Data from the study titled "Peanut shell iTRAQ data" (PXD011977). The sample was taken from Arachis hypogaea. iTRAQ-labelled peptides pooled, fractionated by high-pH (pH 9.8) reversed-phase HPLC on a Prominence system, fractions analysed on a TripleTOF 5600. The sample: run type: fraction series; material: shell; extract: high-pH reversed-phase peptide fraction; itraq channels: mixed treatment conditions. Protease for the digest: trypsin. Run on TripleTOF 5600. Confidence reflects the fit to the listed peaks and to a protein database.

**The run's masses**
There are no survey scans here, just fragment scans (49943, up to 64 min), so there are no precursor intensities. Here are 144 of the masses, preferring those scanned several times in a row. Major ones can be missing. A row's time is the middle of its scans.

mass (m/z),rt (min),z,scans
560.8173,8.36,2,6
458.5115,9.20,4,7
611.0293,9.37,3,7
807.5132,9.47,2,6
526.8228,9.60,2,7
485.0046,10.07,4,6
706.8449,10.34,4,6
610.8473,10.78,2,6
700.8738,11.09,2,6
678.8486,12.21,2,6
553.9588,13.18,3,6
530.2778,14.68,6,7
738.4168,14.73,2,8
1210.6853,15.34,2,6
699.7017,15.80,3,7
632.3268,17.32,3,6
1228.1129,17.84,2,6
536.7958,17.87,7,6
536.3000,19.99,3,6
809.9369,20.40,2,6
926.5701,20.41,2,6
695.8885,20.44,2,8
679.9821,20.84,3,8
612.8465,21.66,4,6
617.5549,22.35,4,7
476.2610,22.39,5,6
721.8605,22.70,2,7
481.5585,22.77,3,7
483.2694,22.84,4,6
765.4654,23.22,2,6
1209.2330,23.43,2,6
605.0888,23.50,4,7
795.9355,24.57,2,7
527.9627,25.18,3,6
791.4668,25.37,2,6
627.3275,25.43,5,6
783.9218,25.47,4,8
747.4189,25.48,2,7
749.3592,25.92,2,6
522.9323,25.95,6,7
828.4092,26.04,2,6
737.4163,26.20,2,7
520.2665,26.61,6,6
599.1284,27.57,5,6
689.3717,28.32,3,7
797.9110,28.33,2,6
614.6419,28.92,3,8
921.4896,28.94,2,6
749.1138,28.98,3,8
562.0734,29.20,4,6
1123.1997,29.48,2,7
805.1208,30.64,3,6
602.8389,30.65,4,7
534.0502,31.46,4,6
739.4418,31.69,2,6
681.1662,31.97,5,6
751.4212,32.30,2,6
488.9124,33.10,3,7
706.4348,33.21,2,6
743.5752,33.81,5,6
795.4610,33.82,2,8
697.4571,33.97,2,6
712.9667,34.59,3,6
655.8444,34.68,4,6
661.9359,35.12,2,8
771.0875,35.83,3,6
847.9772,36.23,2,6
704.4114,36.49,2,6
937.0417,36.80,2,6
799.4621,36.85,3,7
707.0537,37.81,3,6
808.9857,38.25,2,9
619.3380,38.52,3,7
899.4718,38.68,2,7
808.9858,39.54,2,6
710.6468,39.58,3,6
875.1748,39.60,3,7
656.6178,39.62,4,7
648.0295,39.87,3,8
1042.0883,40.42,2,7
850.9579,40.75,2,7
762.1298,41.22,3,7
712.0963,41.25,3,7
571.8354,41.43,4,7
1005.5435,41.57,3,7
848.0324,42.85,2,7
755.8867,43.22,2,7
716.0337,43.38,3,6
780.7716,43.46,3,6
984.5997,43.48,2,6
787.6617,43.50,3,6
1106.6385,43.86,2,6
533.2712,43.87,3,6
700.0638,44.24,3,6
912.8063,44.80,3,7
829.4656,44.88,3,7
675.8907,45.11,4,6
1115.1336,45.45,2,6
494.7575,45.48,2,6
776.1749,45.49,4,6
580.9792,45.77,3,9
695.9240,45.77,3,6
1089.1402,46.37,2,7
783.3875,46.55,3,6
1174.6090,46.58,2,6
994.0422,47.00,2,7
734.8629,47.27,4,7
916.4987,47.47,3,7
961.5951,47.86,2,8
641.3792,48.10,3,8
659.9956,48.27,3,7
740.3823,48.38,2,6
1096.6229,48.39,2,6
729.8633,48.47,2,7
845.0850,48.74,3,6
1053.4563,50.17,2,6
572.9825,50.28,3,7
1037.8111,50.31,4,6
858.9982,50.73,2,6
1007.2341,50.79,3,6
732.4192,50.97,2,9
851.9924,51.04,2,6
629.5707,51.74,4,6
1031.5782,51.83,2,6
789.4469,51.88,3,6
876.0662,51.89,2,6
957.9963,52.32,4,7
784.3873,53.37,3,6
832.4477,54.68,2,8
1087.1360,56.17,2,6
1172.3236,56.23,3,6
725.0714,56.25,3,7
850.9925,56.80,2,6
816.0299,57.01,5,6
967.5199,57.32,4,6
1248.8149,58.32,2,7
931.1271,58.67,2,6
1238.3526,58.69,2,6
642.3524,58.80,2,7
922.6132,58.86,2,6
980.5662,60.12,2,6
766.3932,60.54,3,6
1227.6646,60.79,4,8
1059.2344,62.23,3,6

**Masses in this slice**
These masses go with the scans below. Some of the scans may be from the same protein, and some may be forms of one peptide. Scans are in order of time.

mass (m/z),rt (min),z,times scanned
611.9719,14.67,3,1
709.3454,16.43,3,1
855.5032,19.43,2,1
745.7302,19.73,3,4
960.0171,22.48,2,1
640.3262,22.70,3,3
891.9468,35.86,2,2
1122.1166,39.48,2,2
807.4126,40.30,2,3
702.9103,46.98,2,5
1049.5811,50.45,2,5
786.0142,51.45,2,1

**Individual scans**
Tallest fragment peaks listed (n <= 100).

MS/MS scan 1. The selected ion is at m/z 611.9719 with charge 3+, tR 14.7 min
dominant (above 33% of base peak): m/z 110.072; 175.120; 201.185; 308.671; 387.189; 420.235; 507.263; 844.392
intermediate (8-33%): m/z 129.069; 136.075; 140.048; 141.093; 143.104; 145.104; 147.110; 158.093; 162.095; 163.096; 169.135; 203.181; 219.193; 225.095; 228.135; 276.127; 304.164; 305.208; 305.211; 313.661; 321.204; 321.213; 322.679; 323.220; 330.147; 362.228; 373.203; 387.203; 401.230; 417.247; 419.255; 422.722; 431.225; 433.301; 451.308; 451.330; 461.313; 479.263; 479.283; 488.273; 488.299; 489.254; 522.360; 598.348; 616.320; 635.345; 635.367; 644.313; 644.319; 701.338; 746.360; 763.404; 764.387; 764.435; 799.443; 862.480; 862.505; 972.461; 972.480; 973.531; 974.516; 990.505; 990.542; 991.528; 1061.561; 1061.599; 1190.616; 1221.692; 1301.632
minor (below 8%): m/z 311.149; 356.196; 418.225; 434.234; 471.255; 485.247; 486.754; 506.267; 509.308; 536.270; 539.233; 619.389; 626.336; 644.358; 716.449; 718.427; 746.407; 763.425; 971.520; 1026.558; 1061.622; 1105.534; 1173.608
Peak assignments: {"175.120": "y1", "304.164": "y2", "417.247": "y3", "635.345": "y5", "763.404": "y6", "862.480": "y7", "990.542": "y8", "1061.561": "y9", "1190.616": "y10", "420.235": "b1", "507.263": "b2", "644.319": "b3", "387.189": "b4^2", "972.461": "b6", "536.270": "b7^2", "158.093": "y1-NH3", "471.255": "y4-NH3", "373.203": "y6-H2O^2", "1173.608": "y10-NH3", "489.254": "b2-H2O", "313.661": "b3-H2O^2", "479.283": "a2", "110.072": "imm(H)", "305.211": "tag ion"}
Suggested sequence: [iTRAQ8plex]-DSHEAQVQFALER (99%)
From: Methyltransferase (Ahy_B03g062566, A0A444ZUP3)

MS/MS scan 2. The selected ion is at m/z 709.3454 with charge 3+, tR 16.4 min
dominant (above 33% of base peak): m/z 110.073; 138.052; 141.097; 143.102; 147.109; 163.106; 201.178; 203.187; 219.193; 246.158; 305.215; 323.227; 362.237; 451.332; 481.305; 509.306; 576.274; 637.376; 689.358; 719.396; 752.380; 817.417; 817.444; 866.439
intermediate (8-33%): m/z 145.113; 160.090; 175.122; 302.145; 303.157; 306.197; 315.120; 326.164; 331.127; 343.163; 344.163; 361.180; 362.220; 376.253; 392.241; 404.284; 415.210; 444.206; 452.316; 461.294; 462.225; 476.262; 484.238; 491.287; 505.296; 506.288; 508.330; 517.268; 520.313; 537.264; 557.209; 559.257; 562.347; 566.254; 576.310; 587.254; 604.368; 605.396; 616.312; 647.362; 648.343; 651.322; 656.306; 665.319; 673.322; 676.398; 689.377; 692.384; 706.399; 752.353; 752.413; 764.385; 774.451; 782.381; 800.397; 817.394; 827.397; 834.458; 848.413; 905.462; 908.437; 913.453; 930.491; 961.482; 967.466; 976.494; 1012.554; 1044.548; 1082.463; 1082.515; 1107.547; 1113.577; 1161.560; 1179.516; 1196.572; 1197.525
Peak assignments: {"175.122": "y1", "246.158": "y2", "361.180": "y3", "462.225": "y4", "576.274": "y5", "689.358": "y6", "817.417": "y7", "930.491": "y8", "1044.548": "y9", "362.237": "b1", "509.306": "b2", "752.380": "b4", "866.439": "b5", "967.466": "b6", "1082.515": "b7", "1196.572": "b8", "344.163": "y3-NH3", "559.257": "y5-NH3", "800.397": "y7-NH3", "491.287": "b2-H2O", "848.413": "b5-H2O", "1179.516": "b8-NH3", "481.305": "a2", "331.127": "int. DNT", "343.163": "int. DNI", "305.215": "tag ion"}
Suggested sequence: [iTRAQ8plex]-GFQDNTDNIQINTDAR (99%)
From: pyridoxal 5'-phosphate synthase (Ahy_A08g041129, A0A445C1P8)

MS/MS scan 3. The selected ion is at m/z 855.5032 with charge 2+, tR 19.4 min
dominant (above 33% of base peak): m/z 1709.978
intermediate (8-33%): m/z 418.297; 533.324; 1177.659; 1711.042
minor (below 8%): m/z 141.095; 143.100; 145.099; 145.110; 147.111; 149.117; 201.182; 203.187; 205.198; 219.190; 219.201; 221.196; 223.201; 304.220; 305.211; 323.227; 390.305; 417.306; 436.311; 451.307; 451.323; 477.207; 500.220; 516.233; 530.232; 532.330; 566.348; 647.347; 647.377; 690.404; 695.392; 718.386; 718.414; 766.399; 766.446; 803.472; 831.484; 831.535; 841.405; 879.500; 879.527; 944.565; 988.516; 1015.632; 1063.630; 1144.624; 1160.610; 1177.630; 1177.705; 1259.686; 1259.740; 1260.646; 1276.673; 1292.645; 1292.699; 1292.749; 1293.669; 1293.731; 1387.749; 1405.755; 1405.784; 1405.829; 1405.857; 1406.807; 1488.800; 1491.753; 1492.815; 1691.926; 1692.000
Peak assignments: {"451.323": "y1", "566.348": "y2", "695.392": "y3", "879.500": "y5", "1063.630": "y7", "1177.659": "y8", "1292.699": "y9", "418.297": "b1", "533.324": "b2", "647.377": "b3", "718.414": "b4", "831.484": "b5", "944.565": "b6", "1259.686": "b9", "390.305": "a1", "305.211": "tag ion"}
Suggested sequence: [iTRAQ8plex]-LN[Deamidated]NAILAEDK[iTRAQ8plex] (99%)
From: Adenosine kinase (Ahy_A02g005504, A0A445E7D6)

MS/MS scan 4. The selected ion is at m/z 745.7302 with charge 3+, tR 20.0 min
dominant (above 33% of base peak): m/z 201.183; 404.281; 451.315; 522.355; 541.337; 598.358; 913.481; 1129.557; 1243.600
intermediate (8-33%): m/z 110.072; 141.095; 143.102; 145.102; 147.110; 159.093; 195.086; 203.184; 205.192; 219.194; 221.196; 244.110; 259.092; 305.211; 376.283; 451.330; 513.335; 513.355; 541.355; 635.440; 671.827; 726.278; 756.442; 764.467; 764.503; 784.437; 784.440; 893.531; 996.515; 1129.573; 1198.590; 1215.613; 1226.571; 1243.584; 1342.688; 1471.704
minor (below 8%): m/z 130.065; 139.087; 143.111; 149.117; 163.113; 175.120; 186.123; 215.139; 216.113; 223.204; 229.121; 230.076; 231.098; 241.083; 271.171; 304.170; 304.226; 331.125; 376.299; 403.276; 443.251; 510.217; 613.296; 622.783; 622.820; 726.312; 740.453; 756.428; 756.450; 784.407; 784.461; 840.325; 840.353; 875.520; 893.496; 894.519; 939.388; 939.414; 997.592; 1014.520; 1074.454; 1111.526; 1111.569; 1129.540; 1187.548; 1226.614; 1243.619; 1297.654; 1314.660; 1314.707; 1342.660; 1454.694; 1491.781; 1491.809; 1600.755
Peak assignments: {"451.315": "y1", "522.355": "y2", "635.440": "y3", "764.467": "y4", "893.531": "y5", "404.281": "b1", "541.337": "b2", "271.171": "b2^2", "598.358": "b3", "784.440": "b4", "913.481": "b5", "1014.520": "b6", "1129.557": "b7", "1243.600": "b8", "1342.660": "b9", "671.827": "b9^2", "1471.704": "b10", "1600.755": "b11", "875.520": "y5-H2O", "996.515": "b6-H2O", "1111.526": "b7-H2O", "1226.571": "b8-NH3", "613.296": "b8-H2O^2", "1454.694": "b10-NH3", "376.283": "a1", "756.442": "a4", "195.086": "int. HG", "230.076": "int. DN", "231.098": "int. ET", "259.092": "int. EE", "331.125": "int. TDN", "110.072": "imm(H)", "159.093": "imm(W)", "305.211": "tag ion"}
Suggested sequence: [iTRAQ8plex]-VHGWETDNVEEIAK[iTRAQ8plex] (99%)
From: Adenosine kinase (Ahy_A02g005504, A0A445E7D6)

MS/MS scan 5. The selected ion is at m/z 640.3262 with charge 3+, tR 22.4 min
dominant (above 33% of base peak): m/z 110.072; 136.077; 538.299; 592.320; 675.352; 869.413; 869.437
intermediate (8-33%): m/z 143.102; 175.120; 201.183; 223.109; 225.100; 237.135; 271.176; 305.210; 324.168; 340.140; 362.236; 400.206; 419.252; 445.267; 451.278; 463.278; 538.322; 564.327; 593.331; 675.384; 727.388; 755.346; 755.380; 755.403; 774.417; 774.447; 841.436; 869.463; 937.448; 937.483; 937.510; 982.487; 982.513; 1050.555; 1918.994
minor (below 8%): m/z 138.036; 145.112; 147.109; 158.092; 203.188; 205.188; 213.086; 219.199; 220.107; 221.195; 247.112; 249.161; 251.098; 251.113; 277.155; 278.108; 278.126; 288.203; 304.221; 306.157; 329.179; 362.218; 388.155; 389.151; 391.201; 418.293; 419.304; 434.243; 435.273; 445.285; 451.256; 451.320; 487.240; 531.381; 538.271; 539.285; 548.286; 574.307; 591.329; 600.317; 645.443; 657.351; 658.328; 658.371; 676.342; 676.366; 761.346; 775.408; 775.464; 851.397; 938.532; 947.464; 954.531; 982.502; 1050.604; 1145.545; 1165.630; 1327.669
Peak assignments: {"175.120": "y1", "288.203": "y2", "451.256": "y3", "538.299": "y4", "675.352": "y5", "774.417": "y6", "937.483": "y7", "1050.555": "y8", "1327.669": "y10", "362.236": "b1", "463.278": "b2", "592.320": "b3", "755.380": "b4", "869.437": "b5", "982.513": "b6", "158.092": "y1-NH3", "271.176": "y2-NH3", "434.243": "y3-NH3", "657.351": "y5-H2O", "658.328": "y5-NH3", "329.179": "y5-H2O^2", "445.267": "b2-H2O", "574.307": "b3-H2O", "564.327": "a3", "727.388": "a4", "1918.994": "parent", "237.135": "int. VH", "249.161": "int. LY-CO", "277.155": "int. LY", "110.072": "imm(H)", "136.077": "imm(Y)", "305.210": "tag ion"}
Suggested sequence: [iTRAQ8plex]-GTEYNLYVHSYLR (99%)
From: Apyrase (Ahy_A06g029303, A0A445CT07)

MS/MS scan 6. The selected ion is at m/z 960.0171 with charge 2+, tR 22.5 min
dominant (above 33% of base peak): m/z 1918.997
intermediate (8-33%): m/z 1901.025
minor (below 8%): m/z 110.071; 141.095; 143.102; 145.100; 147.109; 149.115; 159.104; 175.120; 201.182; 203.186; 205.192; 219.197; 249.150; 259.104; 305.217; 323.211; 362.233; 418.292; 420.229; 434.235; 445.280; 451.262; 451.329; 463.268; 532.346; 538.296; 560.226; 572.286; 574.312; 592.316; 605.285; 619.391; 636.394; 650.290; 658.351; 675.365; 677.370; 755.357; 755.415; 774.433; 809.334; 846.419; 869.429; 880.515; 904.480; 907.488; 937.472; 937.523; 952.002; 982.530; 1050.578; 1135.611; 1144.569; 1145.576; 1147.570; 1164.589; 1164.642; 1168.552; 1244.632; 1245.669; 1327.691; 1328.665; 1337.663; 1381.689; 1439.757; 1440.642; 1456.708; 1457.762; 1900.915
Same neutral mass as scan 5, at another charge and at about the same time. Shared peaks include scan 5's y1, y3, y4, y5, y6, y7, y8 and y10.
Peak assignments: {"175.120": "y1", "451.262": "y3", "538.296": "y4", "675.365": "y5", "774.433": "y6", "937.472": "y7", "1050.578": "y8", "1327.691": "y10", "1456.708": "y11", "362.233": "b1", "592.316": "b3", "869.429": "b5", "982.530": "b6", "1145.576": "b7", "1244.632": "b8", "1381.689": "b9", "434.235": "y3-NH3", "1147.570": "y9-NH3", "445.280": "b2-H2O", "574.312": "b3-H2O", "1918.997": "parent", "110.071": "imm(H)"}
Suggested sequence: [iTRAQ8plex]-GTEYNLYVHSYLR (99%)
From: Apyrase (Ahy_A06g029303, A0A445CT07)

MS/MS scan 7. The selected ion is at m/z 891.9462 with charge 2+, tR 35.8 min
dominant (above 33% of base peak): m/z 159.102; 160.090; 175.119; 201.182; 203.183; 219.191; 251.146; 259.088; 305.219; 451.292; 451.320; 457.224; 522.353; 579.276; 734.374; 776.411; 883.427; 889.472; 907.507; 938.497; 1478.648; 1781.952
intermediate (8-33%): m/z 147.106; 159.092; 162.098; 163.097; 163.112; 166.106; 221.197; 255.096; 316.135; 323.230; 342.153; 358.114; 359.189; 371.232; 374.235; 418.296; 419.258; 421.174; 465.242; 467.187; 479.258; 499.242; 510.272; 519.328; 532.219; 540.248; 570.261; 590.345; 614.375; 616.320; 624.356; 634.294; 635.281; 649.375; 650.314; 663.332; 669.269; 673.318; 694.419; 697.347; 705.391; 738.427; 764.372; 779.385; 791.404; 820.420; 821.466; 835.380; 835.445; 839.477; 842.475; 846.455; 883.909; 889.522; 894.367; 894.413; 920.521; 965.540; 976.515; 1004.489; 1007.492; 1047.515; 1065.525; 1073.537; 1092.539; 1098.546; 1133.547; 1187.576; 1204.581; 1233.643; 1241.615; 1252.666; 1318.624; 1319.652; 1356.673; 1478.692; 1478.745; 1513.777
Peak assignments: {"175.119": "y1", "776.411": "y6", "889.472": "y7", "1004.489": "y8", "1133.547": "y9", "1204.581": "y10", "1318.624": "y11", "465.242": "b1", "579.276": "b2", "650.314": "b3", "1007.492": "b6", "1233.643": "b8", "532.219": "y4-H2O", "1187.576": "y10-NH3", "883.427": "parent-NH3^2"}
Suggested sequence: [iTRAQ8plex]-C[Carbamidomethyl]NAEDILLEMDR (99%)
From: Methyltransferase (Ahy_B03g062566, A0A444ZUP3)

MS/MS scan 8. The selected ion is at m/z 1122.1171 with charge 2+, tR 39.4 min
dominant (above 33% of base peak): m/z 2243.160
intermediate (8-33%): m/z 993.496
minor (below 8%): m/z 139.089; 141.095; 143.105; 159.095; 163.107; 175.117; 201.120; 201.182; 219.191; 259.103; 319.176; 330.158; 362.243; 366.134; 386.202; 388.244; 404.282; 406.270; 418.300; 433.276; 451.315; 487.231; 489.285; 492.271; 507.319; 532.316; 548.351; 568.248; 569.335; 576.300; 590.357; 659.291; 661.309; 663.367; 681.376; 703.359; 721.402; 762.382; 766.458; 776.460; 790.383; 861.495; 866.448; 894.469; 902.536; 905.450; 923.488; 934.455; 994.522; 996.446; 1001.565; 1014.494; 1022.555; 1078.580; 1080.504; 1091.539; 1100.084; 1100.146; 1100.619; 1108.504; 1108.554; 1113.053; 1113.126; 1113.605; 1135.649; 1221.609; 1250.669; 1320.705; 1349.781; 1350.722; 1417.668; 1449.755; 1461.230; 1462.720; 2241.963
Peak assignments: {"175.117": "y1", "319.176": "y3", "993.496": "y9", "1108.554": "y10", "1221.609": "y11", "1320.705": "y12", "1449.755": "y13", "681.376": "b4", "923.488": "b6", "1022.555": "b7", "1135.649": "b8", "1250.669": "b9", "790.383": "y7-NH3", "663.367": "b4-H2O", "776.460": "b5-H2O", "2243.160": "parent"}
Suggested sequence: [iTRAQ8plex]-TTSSLEVIDVSNNFISGR (90%)
From: Leucine-rich repeat-containing N-terminal plant-type domain-containing protein (Ahy_A09g041847, A0A445BDY6)

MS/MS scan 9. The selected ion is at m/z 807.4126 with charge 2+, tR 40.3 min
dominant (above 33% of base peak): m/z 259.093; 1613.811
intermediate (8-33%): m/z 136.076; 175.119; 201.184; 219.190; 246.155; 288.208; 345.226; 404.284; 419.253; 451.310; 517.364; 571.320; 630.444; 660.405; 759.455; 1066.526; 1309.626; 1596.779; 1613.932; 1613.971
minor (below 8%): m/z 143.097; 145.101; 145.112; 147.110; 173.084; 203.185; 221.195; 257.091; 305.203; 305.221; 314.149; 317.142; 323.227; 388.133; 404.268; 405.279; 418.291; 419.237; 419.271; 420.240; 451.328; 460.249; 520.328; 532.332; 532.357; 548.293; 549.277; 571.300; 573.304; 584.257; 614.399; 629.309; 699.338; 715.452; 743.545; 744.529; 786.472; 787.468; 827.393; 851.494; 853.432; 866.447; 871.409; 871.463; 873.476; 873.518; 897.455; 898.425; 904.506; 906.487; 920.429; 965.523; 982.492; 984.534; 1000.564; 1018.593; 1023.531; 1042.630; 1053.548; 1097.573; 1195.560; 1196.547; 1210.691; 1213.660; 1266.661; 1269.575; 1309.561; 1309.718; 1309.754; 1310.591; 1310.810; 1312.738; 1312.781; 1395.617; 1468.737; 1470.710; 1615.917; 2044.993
Peak assignments: {"175.119": "y1", "288.208": "y2", "345.226": "y3", "460.249": "y4", "1066.526": "y9", "1195.560": "y10", "419.253": "b1", "548.293": "b2", "897.455": "b5", "1269.575": "b8", "629.309": "y5-NH3", "1309.561": "b9-NH3", "1613.811": "parent"}
Suggested sequence: [iTRAQ8plex]-NEFMAAWDGLR (90%)
From: AAA+ ATPase domain-containing protein (Ahy_B03g067840, A0A445A7U7)

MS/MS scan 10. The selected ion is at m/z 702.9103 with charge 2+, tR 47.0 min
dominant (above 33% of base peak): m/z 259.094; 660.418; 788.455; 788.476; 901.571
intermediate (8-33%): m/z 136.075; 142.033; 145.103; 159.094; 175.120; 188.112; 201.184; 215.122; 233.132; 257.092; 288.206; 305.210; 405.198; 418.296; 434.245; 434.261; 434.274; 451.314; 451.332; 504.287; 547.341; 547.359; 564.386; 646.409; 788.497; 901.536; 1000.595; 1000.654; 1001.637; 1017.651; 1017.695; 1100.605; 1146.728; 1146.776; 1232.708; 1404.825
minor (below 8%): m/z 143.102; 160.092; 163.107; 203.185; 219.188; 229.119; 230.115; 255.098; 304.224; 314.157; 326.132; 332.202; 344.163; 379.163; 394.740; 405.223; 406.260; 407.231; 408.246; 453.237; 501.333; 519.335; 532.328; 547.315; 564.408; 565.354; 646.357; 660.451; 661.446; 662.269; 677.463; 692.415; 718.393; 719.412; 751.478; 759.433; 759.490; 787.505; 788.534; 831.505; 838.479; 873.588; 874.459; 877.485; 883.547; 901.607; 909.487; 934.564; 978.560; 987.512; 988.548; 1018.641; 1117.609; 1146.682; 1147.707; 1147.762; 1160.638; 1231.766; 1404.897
Peak assignments: {"175.120": "y1", "288.206": "y2", "646.357": "y6", "759.433": "y7", "874.459": "y8", "418.296": "b1", "646.409": "b3", "759.490": "b4", "305.210": "tag ion"}
Suggested sequence: [iTRAQ8plex]-IIDIVSGDLR (70%) / another sequence or form (30%)
From: ABC transporter B family member (Ahy_B01g056619, A0A445AZ78), if the peptide is right

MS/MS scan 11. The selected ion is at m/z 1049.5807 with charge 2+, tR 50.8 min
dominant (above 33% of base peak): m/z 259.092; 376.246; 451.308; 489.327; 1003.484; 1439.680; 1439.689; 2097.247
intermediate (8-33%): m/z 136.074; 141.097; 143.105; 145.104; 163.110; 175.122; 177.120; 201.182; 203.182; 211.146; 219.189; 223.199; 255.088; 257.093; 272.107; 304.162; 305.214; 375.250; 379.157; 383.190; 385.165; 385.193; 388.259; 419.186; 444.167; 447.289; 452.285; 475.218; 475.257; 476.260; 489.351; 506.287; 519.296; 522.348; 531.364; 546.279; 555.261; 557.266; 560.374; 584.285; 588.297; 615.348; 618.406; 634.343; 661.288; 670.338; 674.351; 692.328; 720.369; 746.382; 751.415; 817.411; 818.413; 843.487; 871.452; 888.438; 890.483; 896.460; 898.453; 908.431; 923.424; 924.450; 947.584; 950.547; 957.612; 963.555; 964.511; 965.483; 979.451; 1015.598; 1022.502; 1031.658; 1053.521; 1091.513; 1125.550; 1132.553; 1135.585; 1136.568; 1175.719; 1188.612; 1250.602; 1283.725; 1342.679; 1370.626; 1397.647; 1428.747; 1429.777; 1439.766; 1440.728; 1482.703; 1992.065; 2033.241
Peak assignments: {"175.122": "y1", "476.260": "y4", "923.424": "y8", "1022.502": "y9", "1135.585": "y10", "1250.602": "y11", "376.246": "b1", "489.327": "b2", "963.555": "b6", "1175.719": "b8", "136.074": "imm(Y)", "305.214": "tag ion"}
Suggested sequence: [iTRAQ8plex]-ALPYVDIVFGNETEAR (90%)
From: Adenosine kinase (Ahy_A02g005504, A0A445E7D6)

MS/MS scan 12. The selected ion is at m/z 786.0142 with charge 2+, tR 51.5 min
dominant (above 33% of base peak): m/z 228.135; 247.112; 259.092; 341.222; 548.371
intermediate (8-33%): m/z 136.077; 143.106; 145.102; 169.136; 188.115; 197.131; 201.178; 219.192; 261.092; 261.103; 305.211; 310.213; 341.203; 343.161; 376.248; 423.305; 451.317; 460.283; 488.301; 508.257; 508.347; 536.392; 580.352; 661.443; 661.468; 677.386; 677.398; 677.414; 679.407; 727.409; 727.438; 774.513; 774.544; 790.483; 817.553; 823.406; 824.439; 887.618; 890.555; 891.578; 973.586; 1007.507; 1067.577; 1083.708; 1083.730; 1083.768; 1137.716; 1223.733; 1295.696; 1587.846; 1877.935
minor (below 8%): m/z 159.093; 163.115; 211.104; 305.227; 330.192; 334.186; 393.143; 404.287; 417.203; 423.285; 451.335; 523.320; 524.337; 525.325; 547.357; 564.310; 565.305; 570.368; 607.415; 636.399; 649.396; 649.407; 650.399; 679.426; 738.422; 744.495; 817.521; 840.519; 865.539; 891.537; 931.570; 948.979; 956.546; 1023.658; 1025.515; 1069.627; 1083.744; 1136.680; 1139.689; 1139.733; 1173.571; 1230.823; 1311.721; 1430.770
Peak assignments: {"451.317": "y1", "548.371": "y2", "661.443": "y3", "774.544": "y4", "887.618": "y5", "1083.744": "y7", "1230.823": "y8", "228.135": "b2", "341.222": "b3", "1023.658": "b9", "211.104": "b2-NH3", "310.213": "int. PVI", "305.211": "tag ion"}
Suggested sequence: VQLFPVILLPK[iTRAQ8plex] (99%)
From: Adenosine kinase (Ahy_A02g005504, A0A445E7D6)

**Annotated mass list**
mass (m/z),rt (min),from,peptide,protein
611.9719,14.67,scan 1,[iTRAQ8plex]-DSHEAQVQFALER,Methyltransferase (A0A444ZUP3)
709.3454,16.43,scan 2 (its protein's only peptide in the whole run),[iTRAQ8plex]-GFQDNTDNIQINTDAR,pyridoxal 5'-phosphate synthase (A0A445C1P8) (rests on one peptide)
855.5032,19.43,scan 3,[iTRAQ8plex]-LN[Deamidated]NAILAEDK[iTRAQ8plex],Adenosine kinase (A0A445E7D6)
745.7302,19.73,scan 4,[iTRAQ8plex]-VHGWETDNVEEIAK[iTRAQ8plex],Adenosine kinase (A0A445E7D6)
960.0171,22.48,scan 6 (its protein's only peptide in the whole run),[iTRAQ8plex]-GTEYNLYVHSYLR,Apyrase (A0A445CT07) (rests on one peptide)
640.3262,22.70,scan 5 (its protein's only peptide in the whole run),[iTRAQ8plex]-GTEYNLYVHSYLR,Apyrase (A0A445CT07) (rests on one peptide)
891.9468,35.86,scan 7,[iTRAQ8plex]-C[Carbamidomethyl]NAEDILLEMDR,Methyltransferase (A0A444ZUP3)
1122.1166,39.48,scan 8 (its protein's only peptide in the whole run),[iTRAQ8plex]-TTSSLEVIDVSNNFISGR,Leucine-rich repeat-containing N-terminal plant-type domain-containing protein (A0A445BDY6) (rests on one peptide)
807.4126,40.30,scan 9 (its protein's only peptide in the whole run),[iTRAQ8plex]-NEFMAAWDGLR,AAA+ ATPase domain-containing protein (A0A445A7U7) (rests on one peptide)
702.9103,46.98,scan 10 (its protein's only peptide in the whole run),[iTRAQ8plex]-IIDIVSGDLR (uncertain),"ABC transporter B family member (A0A445AZ78), if the peptide is right (rests on one peptide)"
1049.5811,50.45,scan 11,[iTRAQ8plex]-ALPYVDIVFGNETEAR,Adenosine kinase (A0A445E7D6)
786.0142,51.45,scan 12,VQLFPVILLPK[iTRAQ8plex],Adenosine kinase (A0A445E7D6)

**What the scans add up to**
- Scans 1 and 7: 2 peptides of Methyltransferase (Ahy_B03g062566, A0A444ZUP3). These scans cover residues 237-249 and 535-546 of its 610 residues.
- Scans 3, 4, 11 and 12: 4 peptides of Adenosine kinase (Ahy_A02g005504, A0A445E7D6). These scans cover residues 36-45, 212-227, 232-245 and 277-287 of its 343 residues.